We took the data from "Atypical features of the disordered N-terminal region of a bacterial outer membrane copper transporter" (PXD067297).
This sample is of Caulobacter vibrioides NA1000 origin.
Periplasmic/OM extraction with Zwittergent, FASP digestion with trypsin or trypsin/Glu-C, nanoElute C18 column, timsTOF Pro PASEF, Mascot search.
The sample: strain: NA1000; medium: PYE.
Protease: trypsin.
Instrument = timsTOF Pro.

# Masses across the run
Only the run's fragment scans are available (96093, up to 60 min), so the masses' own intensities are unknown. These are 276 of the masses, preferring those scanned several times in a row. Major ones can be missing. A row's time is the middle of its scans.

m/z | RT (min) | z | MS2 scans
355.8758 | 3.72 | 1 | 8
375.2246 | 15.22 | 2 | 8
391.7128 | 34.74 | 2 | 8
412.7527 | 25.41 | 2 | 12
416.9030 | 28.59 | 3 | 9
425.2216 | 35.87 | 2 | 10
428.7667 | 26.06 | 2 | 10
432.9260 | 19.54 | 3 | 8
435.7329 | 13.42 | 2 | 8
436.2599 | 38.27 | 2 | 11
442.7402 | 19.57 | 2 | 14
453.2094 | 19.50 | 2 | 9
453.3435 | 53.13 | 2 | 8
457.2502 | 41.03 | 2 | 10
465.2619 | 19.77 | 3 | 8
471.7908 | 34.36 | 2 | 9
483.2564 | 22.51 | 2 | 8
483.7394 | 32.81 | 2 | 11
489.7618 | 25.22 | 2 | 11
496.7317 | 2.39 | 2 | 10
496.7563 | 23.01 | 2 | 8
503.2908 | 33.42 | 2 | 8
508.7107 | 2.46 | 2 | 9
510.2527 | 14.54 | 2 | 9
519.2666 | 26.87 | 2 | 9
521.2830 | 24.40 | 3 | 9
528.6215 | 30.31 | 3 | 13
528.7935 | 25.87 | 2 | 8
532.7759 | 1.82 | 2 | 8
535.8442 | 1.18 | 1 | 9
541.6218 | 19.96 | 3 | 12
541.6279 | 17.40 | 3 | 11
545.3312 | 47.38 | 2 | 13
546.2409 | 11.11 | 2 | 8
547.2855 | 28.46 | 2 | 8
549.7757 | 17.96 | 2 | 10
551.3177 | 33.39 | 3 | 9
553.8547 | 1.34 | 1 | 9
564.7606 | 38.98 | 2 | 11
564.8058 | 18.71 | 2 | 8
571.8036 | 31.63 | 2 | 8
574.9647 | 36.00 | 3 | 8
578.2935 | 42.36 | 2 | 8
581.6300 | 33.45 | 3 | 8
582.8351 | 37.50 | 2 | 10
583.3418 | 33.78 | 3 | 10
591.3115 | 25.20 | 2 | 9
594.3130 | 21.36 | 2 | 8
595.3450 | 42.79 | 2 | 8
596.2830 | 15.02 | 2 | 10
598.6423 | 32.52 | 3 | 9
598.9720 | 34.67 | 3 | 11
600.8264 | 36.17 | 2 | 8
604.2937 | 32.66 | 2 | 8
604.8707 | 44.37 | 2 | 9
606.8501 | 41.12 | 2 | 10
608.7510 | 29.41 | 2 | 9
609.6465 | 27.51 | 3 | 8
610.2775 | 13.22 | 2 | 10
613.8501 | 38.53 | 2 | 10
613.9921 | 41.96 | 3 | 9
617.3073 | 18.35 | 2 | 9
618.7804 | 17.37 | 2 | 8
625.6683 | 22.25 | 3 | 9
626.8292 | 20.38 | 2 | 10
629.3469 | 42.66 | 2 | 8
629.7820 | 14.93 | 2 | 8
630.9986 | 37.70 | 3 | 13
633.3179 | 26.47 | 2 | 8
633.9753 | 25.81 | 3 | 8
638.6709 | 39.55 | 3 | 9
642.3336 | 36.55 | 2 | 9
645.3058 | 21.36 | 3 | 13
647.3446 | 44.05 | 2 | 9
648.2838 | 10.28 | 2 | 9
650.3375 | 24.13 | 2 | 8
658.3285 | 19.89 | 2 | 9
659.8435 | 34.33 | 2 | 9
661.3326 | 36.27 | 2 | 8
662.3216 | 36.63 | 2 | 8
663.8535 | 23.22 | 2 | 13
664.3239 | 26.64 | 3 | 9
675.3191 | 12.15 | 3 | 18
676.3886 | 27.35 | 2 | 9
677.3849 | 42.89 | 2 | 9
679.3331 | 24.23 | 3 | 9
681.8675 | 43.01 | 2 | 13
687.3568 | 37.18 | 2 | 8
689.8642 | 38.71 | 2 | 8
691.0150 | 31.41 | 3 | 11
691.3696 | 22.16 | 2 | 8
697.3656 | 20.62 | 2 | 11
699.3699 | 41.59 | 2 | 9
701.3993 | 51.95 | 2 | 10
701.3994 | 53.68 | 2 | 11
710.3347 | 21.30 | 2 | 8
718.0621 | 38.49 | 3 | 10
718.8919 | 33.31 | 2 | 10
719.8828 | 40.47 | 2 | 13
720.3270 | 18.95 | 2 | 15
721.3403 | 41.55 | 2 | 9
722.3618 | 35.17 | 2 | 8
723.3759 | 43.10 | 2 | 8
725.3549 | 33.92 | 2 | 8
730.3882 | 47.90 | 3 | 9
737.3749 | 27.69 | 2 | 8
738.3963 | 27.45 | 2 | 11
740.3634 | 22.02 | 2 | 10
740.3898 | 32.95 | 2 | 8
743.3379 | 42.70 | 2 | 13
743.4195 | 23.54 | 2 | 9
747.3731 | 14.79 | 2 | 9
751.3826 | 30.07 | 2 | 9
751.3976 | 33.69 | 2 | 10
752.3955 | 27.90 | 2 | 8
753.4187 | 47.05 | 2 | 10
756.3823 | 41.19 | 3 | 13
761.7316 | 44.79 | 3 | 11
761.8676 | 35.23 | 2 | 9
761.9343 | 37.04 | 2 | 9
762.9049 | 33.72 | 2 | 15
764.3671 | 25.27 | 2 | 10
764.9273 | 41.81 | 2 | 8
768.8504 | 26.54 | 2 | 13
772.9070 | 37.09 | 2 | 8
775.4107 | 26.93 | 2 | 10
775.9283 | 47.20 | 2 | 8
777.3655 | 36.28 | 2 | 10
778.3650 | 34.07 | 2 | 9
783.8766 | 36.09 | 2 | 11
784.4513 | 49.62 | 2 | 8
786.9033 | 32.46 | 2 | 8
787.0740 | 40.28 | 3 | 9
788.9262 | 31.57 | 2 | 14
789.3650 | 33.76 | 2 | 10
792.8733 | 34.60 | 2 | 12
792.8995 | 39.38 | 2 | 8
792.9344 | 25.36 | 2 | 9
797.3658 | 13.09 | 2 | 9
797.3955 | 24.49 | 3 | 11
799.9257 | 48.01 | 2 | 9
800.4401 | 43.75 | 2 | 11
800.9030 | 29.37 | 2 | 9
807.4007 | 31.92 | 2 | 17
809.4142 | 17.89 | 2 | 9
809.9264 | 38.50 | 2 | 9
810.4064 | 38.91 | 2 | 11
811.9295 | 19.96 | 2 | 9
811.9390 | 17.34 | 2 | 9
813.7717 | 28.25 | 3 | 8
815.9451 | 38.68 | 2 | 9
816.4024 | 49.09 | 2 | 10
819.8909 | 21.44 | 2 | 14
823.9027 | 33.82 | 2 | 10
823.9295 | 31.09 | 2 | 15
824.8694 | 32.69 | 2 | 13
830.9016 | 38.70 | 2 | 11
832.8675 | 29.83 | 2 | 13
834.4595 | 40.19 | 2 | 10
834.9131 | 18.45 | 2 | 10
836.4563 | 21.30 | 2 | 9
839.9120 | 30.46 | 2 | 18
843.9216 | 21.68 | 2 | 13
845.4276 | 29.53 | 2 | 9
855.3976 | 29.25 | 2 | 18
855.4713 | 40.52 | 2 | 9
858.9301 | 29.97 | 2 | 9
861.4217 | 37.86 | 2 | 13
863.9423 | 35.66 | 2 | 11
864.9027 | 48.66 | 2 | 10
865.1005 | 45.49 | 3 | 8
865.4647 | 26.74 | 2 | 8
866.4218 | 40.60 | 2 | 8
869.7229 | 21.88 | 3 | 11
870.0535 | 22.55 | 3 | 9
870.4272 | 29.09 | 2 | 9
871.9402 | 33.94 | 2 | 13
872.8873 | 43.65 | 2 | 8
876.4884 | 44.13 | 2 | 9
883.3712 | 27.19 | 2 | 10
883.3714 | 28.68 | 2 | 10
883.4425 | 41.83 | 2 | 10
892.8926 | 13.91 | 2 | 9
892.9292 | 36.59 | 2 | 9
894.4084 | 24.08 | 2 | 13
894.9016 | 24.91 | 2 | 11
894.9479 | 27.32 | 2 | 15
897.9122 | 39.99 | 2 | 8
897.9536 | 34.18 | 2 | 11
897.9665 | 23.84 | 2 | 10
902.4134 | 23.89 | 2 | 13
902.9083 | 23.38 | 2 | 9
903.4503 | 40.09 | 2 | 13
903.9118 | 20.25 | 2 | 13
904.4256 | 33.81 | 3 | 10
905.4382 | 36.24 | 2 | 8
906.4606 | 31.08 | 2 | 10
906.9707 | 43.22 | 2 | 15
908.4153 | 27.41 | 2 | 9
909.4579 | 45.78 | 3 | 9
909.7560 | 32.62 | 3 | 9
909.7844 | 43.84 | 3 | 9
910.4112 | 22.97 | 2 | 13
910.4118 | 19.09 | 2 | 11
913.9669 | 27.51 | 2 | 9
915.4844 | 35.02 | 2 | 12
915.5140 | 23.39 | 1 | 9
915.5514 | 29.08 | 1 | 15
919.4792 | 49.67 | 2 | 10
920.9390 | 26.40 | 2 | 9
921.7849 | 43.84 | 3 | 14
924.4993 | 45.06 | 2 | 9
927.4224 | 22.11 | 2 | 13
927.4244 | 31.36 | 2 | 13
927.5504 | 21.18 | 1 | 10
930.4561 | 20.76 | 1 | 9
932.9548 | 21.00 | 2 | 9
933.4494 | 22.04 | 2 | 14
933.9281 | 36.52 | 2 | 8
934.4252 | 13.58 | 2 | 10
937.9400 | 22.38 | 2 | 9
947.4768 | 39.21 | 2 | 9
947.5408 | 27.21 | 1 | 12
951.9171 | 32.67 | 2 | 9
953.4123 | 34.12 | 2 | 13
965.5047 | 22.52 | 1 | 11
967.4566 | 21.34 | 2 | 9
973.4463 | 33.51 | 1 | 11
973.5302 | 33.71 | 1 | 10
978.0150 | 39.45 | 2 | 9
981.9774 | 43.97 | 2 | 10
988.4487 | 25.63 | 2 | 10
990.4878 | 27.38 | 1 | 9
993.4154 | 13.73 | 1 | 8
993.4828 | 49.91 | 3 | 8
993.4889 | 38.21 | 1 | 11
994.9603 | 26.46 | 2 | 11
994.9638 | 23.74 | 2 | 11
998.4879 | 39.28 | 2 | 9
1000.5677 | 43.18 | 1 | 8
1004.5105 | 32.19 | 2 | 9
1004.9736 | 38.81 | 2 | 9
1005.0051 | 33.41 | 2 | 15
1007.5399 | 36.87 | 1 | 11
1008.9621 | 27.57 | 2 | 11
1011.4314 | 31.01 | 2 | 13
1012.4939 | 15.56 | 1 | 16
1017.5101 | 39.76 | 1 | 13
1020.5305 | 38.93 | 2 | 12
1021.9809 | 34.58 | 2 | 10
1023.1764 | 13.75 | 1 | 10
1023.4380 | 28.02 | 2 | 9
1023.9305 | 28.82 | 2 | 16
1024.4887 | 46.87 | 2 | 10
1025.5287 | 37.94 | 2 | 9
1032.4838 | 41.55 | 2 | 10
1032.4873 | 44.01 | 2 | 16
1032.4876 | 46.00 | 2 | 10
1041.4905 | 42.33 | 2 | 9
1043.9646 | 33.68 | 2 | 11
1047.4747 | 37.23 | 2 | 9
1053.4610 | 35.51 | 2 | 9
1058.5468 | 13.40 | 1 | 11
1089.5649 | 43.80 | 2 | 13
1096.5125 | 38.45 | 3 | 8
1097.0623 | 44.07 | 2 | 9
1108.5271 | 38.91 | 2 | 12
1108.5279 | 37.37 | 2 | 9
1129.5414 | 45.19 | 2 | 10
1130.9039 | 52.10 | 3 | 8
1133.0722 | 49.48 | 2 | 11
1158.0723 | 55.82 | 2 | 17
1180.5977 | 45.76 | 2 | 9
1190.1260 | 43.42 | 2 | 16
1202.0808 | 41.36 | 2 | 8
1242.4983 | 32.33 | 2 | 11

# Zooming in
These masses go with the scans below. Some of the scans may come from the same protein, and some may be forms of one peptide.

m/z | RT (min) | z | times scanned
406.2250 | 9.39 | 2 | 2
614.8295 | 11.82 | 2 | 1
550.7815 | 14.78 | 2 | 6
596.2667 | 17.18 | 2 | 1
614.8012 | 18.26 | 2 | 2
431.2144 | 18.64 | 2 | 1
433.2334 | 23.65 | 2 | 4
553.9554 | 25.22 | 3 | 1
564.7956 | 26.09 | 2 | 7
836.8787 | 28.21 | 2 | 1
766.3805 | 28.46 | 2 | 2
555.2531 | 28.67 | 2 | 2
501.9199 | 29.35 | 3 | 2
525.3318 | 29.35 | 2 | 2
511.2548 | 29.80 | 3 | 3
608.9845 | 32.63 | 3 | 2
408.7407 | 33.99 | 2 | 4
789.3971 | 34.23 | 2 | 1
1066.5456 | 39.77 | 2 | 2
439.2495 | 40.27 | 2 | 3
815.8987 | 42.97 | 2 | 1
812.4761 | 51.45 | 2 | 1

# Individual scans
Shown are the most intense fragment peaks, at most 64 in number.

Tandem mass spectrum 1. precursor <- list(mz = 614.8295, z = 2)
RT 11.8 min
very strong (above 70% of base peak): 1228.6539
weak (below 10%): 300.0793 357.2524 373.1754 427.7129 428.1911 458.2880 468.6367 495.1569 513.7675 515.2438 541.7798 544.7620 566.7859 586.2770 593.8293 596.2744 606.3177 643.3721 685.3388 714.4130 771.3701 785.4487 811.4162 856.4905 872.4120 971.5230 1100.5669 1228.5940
What it could be:
  KEDAAAGQTPIK	very high
From: ABC transporter substrate-binding protein (CCNA_02716, A0A0H3CCW7)
Fragment annotation:
y3	357.2524
b3	373.1754
b9-NH3 2+	428.1911
b5	515.2438
b11 2+	541.7798
b6	586.2770
parent-NH3 2+	606.3177
y6	643.3721
y7	714.4130
b8	771.3701
y8	785.4487
y9	856.4905
b9	872.4120
y10	971.5230
y11	1100.5669
parent	1228.6539

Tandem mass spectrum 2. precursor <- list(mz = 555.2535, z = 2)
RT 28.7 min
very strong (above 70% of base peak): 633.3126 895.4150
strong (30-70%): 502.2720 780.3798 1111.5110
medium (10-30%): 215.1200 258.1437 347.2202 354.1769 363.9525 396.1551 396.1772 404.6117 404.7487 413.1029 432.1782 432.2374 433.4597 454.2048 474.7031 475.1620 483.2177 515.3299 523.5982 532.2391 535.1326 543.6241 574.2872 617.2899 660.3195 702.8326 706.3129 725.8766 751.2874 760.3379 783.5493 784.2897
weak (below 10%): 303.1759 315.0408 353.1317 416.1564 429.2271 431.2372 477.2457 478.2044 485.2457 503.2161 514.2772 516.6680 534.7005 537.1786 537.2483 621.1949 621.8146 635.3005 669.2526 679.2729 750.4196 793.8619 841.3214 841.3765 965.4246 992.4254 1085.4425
What it could be:
  DVDFMAQGAR	very high
From: tRNA-dihydrouridine synthase (CCNA_01813, A0A0H3CAD3)
Fragment annotation:
y3	303.1759
y4	431.2372
y5-NH3	485.2457
y5	502.2720
y6	633.3126
b6	679.2729
y7	780.3798
y8	895.4150

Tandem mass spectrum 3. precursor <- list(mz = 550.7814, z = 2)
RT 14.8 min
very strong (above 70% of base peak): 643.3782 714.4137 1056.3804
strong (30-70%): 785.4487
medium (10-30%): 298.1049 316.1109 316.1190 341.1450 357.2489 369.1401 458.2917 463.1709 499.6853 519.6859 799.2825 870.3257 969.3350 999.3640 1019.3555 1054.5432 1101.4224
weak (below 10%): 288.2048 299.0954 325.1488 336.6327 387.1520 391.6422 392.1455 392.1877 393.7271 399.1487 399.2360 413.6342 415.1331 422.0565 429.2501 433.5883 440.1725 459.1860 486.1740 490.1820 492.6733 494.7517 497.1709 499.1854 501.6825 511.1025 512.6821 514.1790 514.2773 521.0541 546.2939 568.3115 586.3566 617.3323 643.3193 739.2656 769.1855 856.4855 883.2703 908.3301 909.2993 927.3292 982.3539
Against scan 1, this peptide measures about 128.10 Da lighter. Shared peaks include scan 1's y3, y6, y7, y8 and y9. Moved by the same mass: that scan's b5 to 387.1520 (b4 here).
What it could be:
  EDAAAGQTPIK	very high
From: ABC transporter substrate-binding protein (CCNA_02716, A0A0H3CCW7)
Fragment annotation:
b3-H2O	298.1049
b3	316.1109
y3	357.2489
b4-H2O	369.1401
b4	387.1520
b5-H2O	440.1725
y4	458.2917
y5	586.3566
y6	643.3782
y7	714.4137
y8	785.4487
y9	856.4855

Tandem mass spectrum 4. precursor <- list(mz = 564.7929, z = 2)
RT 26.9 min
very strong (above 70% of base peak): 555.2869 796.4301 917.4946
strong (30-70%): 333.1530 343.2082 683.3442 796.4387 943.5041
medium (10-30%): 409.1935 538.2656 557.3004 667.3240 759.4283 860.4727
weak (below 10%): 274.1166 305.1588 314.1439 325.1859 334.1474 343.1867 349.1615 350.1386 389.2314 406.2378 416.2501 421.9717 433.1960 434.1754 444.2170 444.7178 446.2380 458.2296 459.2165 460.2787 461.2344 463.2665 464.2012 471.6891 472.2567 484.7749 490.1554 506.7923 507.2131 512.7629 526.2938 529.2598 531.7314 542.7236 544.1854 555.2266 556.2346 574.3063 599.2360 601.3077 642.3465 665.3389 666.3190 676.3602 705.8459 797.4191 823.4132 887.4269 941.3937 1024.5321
What it could be:
  NAFLQPDPAR	very high
From: Protein FlbA (flbA, P21296)
Fragment annotation:
a3	305.1588
b3	333.1530
y3	343.2082
b4	446.2380
y4	458.2296
y8 2+	472.2567
y5-NH3	538.2656
y5	555.2869
b5	574.3063
y6-H2O	665.3389
y6-NH3	666.3190
y6	683.3442
y7	796.4301
y8	943.5041

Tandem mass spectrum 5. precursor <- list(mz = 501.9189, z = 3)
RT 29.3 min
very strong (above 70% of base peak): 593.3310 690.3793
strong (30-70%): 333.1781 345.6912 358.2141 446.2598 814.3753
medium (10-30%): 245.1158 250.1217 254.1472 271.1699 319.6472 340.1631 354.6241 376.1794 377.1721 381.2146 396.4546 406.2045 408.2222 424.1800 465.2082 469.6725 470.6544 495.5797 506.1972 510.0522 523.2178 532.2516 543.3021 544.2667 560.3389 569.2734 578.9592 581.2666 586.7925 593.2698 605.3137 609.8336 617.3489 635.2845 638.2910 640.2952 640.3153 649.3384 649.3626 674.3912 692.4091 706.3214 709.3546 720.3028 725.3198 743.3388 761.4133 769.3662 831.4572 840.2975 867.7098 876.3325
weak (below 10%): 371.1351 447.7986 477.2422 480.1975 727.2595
What it could be:
  KYNYSSAPFLADK	very high
From: ABC transporter substrate-binding protein (CCNA_02716, A0A0H3CCW7)
Fragment annotation:
y2-NH3	245.1158
b5-H2O 2+	319.6472
y3	333.1781
int. PFL	358.2141
y7 2+	381.2146
y4	446.2598
b4	569.2734
y5	593.3310
b5-H2O	638.2910
y6	690.3793
b6	743.3388
b7	814.3753

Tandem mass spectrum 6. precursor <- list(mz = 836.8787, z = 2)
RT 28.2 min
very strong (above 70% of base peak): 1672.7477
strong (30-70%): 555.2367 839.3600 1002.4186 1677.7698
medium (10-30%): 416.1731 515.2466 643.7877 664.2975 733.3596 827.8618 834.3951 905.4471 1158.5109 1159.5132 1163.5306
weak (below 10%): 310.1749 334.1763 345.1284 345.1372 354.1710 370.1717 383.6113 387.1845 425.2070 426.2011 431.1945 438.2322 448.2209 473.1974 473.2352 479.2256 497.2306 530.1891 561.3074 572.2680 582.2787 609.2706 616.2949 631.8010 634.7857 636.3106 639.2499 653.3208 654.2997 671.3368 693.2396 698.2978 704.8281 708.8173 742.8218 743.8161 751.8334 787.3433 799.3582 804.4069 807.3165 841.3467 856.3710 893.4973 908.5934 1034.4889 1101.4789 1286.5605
What it could be:
  VASEQGVYPADMDYK	very high
From: ABC transporter substrate-binding protein (CCNA_02716, A0A0H3CCW7)
Fragment annotation:
y2	310.1749
int. SEQ	345.1372
b4	387.1845
int. ASEQ	416.1731
y3	425.2070
int. QGVY	448.2209
b5-H2O	497.2306
b5	515.2466
int. PADMD	530.1891
b6-NH3	555.2367
b6	572.2680
y11-H2O 2+	634.7857
y11 2+	643.7877
b7-H2O	653.3208
b7-NH3	654.2997
b7	671.3368
y13-H2O 2+	742.8218
y13 2+	751.8334
y14 2+	787.3433
parent-H2O 2+	827.8618
b8	834.3951
y7	839.3600
y8	1002.4186
y9	1101.4789
y10	1158.5109
y11	1286.5605
parent	1672.7477

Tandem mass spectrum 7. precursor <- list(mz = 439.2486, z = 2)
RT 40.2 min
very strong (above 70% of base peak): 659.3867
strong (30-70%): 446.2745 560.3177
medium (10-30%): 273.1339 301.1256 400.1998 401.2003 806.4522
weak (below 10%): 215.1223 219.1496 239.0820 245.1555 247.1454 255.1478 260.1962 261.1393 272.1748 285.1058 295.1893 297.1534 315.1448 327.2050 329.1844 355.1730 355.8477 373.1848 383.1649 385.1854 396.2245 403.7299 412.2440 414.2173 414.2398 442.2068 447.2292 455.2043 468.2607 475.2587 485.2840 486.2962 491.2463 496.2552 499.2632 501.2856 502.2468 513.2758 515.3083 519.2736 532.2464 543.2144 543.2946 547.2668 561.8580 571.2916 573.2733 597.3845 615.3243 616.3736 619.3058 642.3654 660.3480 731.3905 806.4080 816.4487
What it could be:
  AFVNWLK	very high
From: LysR-family transcriptional regulator (CCNA_01174, A0A0H3C7A7)
Fragment annotation:
int. FV-CO	219.1496
int. FV	247.1454
y2	260.1962
int. VNW	400.1998
y6 2+	403.7299
b4-H2O	414.2173
y3	446.2745
y4-NH3	543.2946
int. FVNW	547.2668
y4	560.3177
y5-NH3	642.3654
y5	659.3867
b6	731.3905
y6	806.4522

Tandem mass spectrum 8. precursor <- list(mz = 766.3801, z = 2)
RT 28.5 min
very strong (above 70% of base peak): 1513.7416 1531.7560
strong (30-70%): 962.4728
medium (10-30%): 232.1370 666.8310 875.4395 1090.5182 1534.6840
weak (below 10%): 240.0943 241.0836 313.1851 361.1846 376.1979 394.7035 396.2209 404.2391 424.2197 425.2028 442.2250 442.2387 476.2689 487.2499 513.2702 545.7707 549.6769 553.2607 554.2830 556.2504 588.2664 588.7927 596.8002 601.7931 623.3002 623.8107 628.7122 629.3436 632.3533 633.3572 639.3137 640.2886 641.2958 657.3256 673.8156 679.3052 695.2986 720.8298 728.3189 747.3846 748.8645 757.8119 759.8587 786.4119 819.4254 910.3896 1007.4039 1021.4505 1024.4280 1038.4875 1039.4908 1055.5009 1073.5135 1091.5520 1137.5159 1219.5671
What it could be:
  QALEQSGADGVMIGR	very high
From: tRNA-dihydrouridine synthase (CCNA_01813, A0A0H3CAD3)
Fragment annotation:
y2	232.1370
b3	313.1851
b4-H2O	424.2197
b4-NH3	425.2028
b4	442.2250
y4	476.2689
y11 2+	545.7707
b5-NH3	553.2607
y6	632.3533
b6-H2O	639.3137
b6-NH3	640.2886
b6	657.3256
y13 2+	666.8310
y7	747.3846
y9	875.4395
y10	962.4728
b11-H2O	1038.4875
y11-NH3	1073.5135
y11	1090.5182
y12	1219.5671
parent	1531.7560

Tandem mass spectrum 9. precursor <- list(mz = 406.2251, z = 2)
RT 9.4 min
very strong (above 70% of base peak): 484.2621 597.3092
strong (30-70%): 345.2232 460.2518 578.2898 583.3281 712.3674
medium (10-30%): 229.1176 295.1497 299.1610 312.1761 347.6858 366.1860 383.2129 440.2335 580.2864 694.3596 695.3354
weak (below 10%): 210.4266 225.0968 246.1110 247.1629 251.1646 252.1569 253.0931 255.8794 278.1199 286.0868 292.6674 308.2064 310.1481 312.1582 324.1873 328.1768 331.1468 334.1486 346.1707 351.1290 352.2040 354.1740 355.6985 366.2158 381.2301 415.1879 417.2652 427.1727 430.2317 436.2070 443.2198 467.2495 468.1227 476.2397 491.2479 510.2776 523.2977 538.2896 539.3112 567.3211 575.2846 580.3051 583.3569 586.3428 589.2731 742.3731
What it could be:
  VEVTAHR	very high
From: Protein FlbA (flbA, P21296)
Fragment annotation:
b2	229.1176
y2-NH3	295.1497
int. TAH	310.1481
y2	312.1761
y6-H2O 2+	347.6858
y3-NH3	366.1860
y3	383.2129
y4	484.2621
y5	583.3281
y6-H2O	694.3596
y6	712.3674

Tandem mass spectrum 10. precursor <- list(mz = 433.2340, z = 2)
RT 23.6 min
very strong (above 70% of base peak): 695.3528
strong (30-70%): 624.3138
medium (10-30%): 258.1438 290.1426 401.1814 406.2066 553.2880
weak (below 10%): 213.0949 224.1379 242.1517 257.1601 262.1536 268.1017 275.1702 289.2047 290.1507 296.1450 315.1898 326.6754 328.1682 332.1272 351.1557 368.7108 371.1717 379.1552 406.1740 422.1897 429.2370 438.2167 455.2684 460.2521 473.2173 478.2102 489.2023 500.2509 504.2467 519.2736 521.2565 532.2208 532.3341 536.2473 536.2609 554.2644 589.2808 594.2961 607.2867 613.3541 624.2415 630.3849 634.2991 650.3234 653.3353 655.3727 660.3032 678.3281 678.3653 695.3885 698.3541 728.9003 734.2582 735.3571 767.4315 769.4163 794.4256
What it could be:
  AVAAFMQK	very high
From: ABC transporter substrate-binding protein (CCNA_02716, A0A0H3CCW7)
Fragment annotation:
b3-H2O	224.1379
b3	242.1517
y2-H2O	257.1601
y2-NH3	258.1438
y2	275.1702
int. AAF	290.1507
y3	406.2066
b5	460.2521
int. AFMQ	478.2102
y4-NH3	536.2473
y4	553.2880
y5-NH3	607.2867
y5	624.3138
y6-NH3	678.3281
y6	695.3528
y7	794.4256

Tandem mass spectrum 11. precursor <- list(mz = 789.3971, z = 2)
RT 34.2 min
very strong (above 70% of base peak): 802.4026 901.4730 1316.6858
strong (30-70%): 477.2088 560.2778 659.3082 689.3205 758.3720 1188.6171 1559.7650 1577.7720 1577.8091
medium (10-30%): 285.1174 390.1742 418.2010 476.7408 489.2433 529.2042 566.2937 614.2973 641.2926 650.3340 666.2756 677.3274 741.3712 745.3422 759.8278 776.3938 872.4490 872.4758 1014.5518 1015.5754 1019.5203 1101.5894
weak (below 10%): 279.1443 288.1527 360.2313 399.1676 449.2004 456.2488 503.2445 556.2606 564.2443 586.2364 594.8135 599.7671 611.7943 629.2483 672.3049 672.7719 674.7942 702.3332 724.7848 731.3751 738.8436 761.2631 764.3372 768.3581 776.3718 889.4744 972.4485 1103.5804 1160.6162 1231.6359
What it could be:
  FNQSSLVIEAAAN(deam)GR	high
From: LysR-family transcriptional regulator (CCNA_01174, A0A0H3C7A7)
Fragment annotation:
int. SSL	288.1527
b3	390.1742
y4	418.2010
b4	477.2088
y5	489.2433
y6	560.2778
b5	564.2443
y12 2+	594.8135
y13-NH3 2+	650.3340
b6-H2O	659.3082
y7-NH3	672.3049
b6	677.3274
y7	689.3205
b7-H2O	758.3720
b7	776.3938
y8	802.4026
b8-NH3	872.4490
b8	889.4744
y9	901.4730
y10	1014.5518
y11	1101.5894
b11	1160.6162
y12	1188.6171
b12	1231.6359
y13	1316.6858

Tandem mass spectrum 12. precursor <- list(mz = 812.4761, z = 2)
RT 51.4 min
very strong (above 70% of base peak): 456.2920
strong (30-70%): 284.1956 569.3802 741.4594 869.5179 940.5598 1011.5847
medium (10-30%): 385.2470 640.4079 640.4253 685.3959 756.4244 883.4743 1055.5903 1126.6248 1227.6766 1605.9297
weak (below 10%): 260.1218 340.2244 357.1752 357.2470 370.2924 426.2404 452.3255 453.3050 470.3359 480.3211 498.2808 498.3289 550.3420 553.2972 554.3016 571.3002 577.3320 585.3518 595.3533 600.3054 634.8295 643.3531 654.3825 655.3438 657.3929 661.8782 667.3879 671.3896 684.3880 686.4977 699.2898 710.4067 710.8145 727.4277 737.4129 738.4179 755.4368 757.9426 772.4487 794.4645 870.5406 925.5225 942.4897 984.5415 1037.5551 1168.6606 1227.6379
What it could be:
  GLLLTDAAQTALPALR	very high
From: LysR-family transcriptional regulator (CCNA_01174, A0A0H3C7A7)
Fragment annotation:
b3	284.1956
y4	456.2920
a5	470.3359
b5-H2O	480.3211
b5	498.3289
y5	569.3802
b6-H2O	595.3533
y6	640.4079
y13-H2O 2+	661.8782
b7	684.3880
y14 2+	727.4277
b8-H2O	737.4129
y7	741.4594
b8	755.4368
y8	869.5179
b9	883.4743
y9	940.5598
b10	984.5415
y10	1011.5847
b11-H2O	1037.5551
b11	1055.5903
y11	1126.6248
b12	1168.6606
y12	1227.6766

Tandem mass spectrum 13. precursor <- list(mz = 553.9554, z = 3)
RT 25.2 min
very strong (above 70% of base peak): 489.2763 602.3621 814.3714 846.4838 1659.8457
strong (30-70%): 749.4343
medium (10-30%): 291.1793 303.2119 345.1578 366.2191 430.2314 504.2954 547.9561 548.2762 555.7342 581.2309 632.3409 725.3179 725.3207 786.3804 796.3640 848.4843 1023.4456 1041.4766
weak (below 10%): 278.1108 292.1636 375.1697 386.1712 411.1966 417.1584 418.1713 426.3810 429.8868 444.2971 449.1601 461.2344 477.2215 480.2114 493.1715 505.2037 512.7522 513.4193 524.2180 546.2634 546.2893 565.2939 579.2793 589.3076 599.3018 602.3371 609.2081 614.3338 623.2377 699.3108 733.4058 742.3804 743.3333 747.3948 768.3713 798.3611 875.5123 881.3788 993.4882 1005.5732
Against scan 5, the neutral mass is about 156.11 Da heavier. Shared peaks include that scan's b6 and b7. Moved by the same mass: scan 5's y3 to 489.2763 (y4 here), y4 to 602.3621 (y5 here), y5 to 749.4343 (y6 here), y6 to 846.4838 (y7 here).
What it could be:
  KYNYSSAPFLADKR	very high
From: ABC transporter substrate-binding protein (CCNA_02716, A0A0H3CCW7)
Fragment annotation:
int. YN	278.1108
b2	292.1636
y2	303.2119
y6-H2O 2+	366.2191
y4	489.2763
y10 2+	546.2893
parent-H2O 3+	547.9561
parent-NH3 3+	548.2762
y5	602.3621
b6-H2O	725.3207
b6	743.3333
y6	749.4343
a7	786.3804
b7-H2O	796.3640
b7	814.3714
y7	846.4838
b9-NH3	1041.4766
parent	1659.8457

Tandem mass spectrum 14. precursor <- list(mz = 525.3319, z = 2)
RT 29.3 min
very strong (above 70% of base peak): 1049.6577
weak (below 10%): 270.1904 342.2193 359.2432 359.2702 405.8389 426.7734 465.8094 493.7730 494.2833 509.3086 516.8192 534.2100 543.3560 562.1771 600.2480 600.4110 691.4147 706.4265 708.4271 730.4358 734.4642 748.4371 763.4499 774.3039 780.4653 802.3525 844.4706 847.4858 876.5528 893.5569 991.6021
What it could be:
  RLPPLNALR	high
From: LysR-family transcriptional regulator (CCNA_01174, A0A0H3C7A7)
Fragment annotation:
b2	270.1904
y6 2+	342.2193
y3	359.2432
parent-NH3 2+	516.8192
b6	691.4147
y7-NH3	763.4499
y7	780.4653
y8	893.5569
parent	1049.6577

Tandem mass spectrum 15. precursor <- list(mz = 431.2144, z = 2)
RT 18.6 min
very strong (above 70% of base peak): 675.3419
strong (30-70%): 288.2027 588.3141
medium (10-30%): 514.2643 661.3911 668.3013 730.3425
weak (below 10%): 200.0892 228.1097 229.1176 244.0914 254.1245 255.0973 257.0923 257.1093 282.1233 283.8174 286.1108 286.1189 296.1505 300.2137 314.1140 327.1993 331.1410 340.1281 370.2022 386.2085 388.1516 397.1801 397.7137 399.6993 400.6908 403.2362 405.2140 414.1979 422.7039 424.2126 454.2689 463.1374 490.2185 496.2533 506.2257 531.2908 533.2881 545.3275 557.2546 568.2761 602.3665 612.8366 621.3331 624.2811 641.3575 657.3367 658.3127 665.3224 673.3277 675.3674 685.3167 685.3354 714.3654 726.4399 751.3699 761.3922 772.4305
What it could be:
  WSGQDLR	very high
From: Protein FlbA (flbA, P21296)
Fragment annotation:
int. DL	229.1176
int. QD	244.0914
y2	288.2027
b3	331.1410
y3-NH3	386.2085
y3	403.2362
int. GQDL	414.1979
parent-NH3 2+	422.7039
y4-NH3	514.2643
y4	531.2908
y5	588.3141
y6-H2O	657.3367
y6-NH3	658.3127
y6	675.3419

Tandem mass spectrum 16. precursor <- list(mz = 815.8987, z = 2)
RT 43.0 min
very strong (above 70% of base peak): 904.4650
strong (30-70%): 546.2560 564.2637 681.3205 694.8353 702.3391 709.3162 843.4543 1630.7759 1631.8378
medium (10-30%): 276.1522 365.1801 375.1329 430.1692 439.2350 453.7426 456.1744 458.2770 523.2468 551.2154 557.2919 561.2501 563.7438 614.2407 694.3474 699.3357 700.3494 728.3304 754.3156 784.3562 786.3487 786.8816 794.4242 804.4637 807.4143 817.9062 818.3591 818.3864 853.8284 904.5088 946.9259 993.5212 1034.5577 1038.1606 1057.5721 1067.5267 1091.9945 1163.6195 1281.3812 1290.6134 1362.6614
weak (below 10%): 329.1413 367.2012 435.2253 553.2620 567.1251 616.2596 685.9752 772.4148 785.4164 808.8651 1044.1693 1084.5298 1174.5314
What it could be:
  LGTEYYPWYPSVR	high
From: Protein FlbA (flbA, P21296)
Fragment annotation:
int. EYY	456.1744
y4	458.2770
b5-H2O	546.2560
b5	564.2637
b6-H2O	709.3162
y6	807.4143
y7	904.4650
y8	1067.5267
parent	1630.7759

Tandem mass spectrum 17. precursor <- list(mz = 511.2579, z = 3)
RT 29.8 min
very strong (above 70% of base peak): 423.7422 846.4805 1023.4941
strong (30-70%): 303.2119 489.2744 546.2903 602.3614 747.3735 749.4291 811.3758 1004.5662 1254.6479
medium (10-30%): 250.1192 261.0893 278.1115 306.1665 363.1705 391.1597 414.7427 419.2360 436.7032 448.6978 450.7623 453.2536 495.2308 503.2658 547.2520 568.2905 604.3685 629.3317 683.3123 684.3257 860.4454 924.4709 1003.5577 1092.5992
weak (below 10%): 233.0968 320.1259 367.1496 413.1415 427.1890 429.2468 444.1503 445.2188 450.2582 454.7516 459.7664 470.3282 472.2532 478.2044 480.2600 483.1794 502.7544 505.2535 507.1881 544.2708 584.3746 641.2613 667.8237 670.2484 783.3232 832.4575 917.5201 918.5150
Compared with scan 13, this peptide measures about 128.09 Da lighter. Shared peaks include scan 13's y2, y4, y5, y6, y7 and y10 2+.
What it could be:
  YNYSSAPFLADKR	very high
From: ABC transporter substrate-binding protein (CCNA_02716, A0A0H3CCW7)
Fragment annotation:
a2	250.1192
b2-NH3	261.0893
b2	278.1115
y2	303.2119
y7-H2O 2+	414.7427
y7 2+	423.7422
int. APFL	429.2468
y8-H2O 2+	450.2582
y4-NH3	472.2532
y4	489.2744
parent-H2O 3+	505.2535
int. PFLAD	544.2708
y10 2+	546.2903
y5	602.3614
y6	749.4291
b7	783.3232
y7	846.4805
y8	917.5201
y9	1004.5662
y11	1254.6479

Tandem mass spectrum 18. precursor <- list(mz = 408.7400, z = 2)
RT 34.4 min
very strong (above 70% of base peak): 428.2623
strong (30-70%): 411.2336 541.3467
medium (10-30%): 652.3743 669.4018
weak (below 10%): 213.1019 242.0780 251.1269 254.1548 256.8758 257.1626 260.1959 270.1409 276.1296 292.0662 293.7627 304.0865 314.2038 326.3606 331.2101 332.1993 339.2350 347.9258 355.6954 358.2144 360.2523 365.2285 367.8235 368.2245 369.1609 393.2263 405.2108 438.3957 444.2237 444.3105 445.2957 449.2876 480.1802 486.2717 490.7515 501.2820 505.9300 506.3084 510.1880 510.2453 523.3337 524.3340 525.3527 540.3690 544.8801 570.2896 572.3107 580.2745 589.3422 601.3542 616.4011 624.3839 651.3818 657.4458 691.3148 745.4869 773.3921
What it could be:
  FQIPGVR	very high
From: Protein FlbA (flbA, P21296)
Fragment annotation:
y2-NH3	257.1626
y3	331.2101
y4-NH3	411.2336
y4	428.2623
b4	486.2717
y5	541.3467
y6-NH3	652.3743
y6	669.4018

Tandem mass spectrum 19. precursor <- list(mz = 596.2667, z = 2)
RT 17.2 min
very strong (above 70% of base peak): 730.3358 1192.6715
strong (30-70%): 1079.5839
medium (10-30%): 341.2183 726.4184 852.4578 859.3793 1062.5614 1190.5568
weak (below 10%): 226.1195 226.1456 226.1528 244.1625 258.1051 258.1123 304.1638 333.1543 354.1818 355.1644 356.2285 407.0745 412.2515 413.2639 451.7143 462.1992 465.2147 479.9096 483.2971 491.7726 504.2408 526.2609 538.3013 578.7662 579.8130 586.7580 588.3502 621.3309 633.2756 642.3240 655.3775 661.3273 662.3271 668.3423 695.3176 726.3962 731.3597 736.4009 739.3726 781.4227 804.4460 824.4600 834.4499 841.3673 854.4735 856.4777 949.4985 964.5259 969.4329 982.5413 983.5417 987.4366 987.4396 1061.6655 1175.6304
What it could be:
  GFQEPEAEER	very high
From: tRNA-dihydrouridine synthase (CCNA_01813, A0A0H3CAD3)
Fragment annotation:
y2	304.1638
b3	333.1543
b4	462.1992
y4	504.2408
y5	633.2756
y6	730.3358
y7-H2O	841.3673
y7	859.3793
y8-H2O	969.4329
y8	987.4366
Further peaks fit a co-eluting peptide: LPQQATAAAPPK, charge 2, m/z 596.83; its peaks: y3 341.2183, b5 538.3013, y7 655.3775, y8 726.4184, b8 781.4227, b9 852.4578, y9 854.4735, y11 1079.5839

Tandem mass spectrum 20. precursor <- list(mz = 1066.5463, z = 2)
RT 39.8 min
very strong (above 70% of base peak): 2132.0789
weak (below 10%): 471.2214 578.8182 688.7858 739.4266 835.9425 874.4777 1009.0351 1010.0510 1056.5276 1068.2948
What it could be:
  DPQVLIAHPDQGINGIADMK	low
From: ABC transporter substrate-binding protein (CCNA_02716, A0A0H3CCW7), if the peptide is right
Fragment annotation:
b8	874.4777
y19 2+	1009.0351
parent	2132.0789

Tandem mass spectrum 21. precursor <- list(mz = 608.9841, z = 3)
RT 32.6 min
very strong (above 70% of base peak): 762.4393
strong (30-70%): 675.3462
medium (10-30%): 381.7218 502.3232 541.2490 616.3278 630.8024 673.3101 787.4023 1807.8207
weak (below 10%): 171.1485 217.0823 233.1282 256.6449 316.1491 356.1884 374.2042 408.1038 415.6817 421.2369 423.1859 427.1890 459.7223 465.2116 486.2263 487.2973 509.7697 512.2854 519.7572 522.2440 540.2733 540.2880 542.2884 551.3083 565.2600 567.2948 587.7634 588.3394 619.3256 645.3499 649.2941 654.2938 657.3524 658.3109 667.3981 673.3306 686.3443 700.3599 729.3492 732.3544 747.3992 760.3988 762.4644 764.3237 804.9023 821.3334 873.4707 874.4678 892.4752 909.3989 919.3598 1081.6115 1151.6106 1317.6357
What it could be:
  VVQQGYATSEPYLIEK	high
From: ABC transporter substrate-binding protein (CCNA_02716, A0A0H3CCW7)
Fragment annotation:
a2	171.1485
int. PYL	374.2042
y6 2+	381.7218
int. YATS	423.1859
y4	502.3232
b5	512.2854
y9 2+	540.2880
y10-NH3 2+	567.2948
b6-NH3	658.3109
b6	675.3462
b7-NH3	729.3492
y6	762.4393
y14-H2O 2+	804.9023
y7-H2O	873.4707
y7-NH3	874.4678

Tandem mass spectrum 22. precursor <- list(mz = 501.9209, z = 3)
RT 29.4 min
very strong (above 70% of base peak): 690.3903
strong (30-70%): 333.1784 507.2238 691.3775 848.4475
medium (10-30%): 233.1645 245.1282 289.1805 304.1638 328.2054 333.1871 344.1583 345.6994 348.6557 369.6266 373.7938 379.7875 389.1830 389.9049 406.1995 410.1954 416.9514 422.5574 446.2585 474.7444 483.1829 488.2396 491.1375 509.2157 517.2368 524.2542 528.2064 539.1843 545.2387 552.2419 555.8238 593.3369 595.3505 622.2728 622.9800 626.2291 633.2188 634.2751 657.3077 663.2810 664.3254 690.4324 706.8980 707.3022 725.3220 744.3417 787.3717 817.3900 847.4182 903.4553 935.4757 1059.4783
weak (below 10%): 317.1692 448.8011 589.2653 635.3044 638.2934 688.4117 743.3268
Same precursor as scan 5 and at about the same time. Shared peaks include that scan's b6, y3, y4, y5 and y6.
What it could be:
  KYNYSSAPFLADK	very high
From: ABC transporter substrate-binding protein (CCNA_02716, A0A0H3CCW7)
Fragment annotation:
y3	333.1784
y6 2+	345.6994
b3-NH3	389.1830
y4	446.2585
int. YNYS	528.2064
b4-NH3	552.2419
y5	593.3369
b5-H2O	638.2934
y6	690.3903
b6-H2O	725.3220
b6	743.3268
y8	848.4475
y9	935.4757

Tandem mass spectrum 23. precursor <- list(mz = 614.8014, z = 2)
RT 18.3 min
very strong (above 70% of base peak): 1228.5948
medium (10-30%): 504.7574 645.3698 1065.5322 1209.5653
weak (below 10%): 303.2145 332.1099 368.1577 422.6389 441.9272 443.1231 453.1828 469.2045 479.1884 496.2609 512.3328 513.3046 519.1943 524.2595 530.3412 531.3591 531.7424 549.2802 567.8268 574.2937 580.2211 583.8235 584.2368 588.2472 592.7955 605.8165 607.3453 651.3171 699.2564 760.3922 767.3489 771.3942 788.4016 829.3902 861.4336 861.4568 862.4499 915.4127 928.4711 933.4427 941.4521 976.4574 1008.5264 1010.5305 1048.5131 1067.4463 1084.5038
What it could be:
  YGFTDDQVRK	very high
From: ABC transporter substrate-binding protein (CCNA_02716, A0A0H3CCW7)
Fragment annotation:
y2	303.2145
int. TDD	332.1099
b3	368.1577
b4	469.2045
y8 2+	504.7574
y4-H2O	512.3328
y4-NH3	513.3046
y9-H2O 2+	524.2595
y4	530.3412
b5	584.2368
y5	645.3698
b6	699.2564
y6	760.3922
y7	861.4336
y8	1008.5264
y9-NH3	1048.5131
y9	1065.5322
parent	1228.5948

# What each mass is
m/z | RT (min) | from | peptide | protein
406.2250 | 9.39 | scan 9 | VEVTAHR | flbA
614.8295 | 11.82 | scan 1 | KEDAAAGQTPIK | ABC transporter substrate-binding protein (A0A0H3CCW7)
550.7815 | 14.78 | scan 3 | EDAAAGQTPIK | ABC transporter substrate-binding protein (A0A0H3CCW7)
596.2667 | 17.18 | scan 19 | GFQEPEAEER | tRNA-dihydrouridine synthase (A0A0H3CAD3)
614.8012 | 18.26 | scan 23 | YGFTDDQVRK | ABC transporter substrate-binding protein (A0A0H3CCW7)
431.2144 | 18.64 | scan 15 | WSGQDLR | flbA
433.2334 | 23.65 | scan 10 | AVAAFMQK | ABC transporter substrate-binding protein (A0A0H3CCW7)
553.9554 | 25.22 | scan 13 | KYNYSSAPFLADKR | ABC transporter substrate-binding protein (A0A0H3CCW7)
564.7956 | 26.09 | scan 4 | NAFLQPDPAR | flbA
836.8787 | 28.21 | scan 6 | VASEQGVYPADMDYK | ABC transporter substrate-binding protein (A0A0H3CCW7)
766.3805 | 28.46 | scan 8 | QALEQSGADGVMIGR | tRNA-dihydrouridine synthase (A0A0H3CAD3)
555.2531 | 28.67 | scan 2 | DVDFMAQGAR | tRNA-dihydrouridine synthase (A0A0H3CAD3)
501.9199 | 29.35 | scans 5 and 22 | KYNYSSAPFLADK | ABC transporter substrate-binding protein (A0A0H3CCW7)
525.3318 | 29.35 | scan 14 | RLPPLNALR | LysR-family transcriptional regulator (A0A0H3C7A7)
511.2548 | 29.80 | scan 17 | YNYSSAPFLADKR | ABC transporter substrate-binding protein (A0A0H3CCW7)
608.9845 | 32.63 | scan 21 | VVQQGYATSEPYLIEK | ABC transporter substrate-binding protein (A0A0H3CCW7)
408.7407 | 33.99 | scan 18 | FQIPGVR | flbA
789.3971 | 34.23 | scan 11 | FNQSSLVIEAAAN(deam)GR | LysR-family transcriptional regulator (A0A0H3C7A7)
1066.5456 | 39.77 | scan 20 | DPQVLIAHPDQGINGIADMK (uncertain) | ABC transporter substrate-binding protein (A0A0H3CCW7), if the peptide is right
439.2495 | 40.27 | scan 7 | AFVNWLK | LysR-family transcriptional regulator (A0A0H3C7A7)
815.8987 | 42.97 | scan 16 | LGTEYYPWYPSVR | flbA
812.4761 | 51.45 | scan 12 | GLLLTDAAQTALPALR | LysR-family transcriptional regulator (A0A0H3C7A7)

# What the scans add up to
- Scans 1, 3, 5, 6, 10, 13, 17, 21, 22 and 23: 9 peptides of ABC transporter substrate-binding protein (CCNA_02716, A0A0H3CCW7). These scans cover residues 26-37, 110-117, 159-197 and 308-322 of its 334 residues. Scan 20 may belong here too.
- Scans 2, 8 and 19: 3 peptides of tRNA-dihydrouridine synthase (CCNA_01813, A0A0H3CAD3). These scans cover residues 79-88, 216-230 and 250-259 of its 335 residues.
- Scans 4, 9, 15, 16 and 18: 5 peptides of Protein FlbA (flbA, P21296). These scans cover residues 301-314, 368-374, 419-428 and 557-569 of its 596 residues.
- Scans 7, 11, 12 and 14: 4 peptides of LysR-family transcriptional regulator (CCNA_01174, A0A0H3C7A7). These scans cover residues 9-17, 64-79, 230-244 and 293-299 of its 318 residues.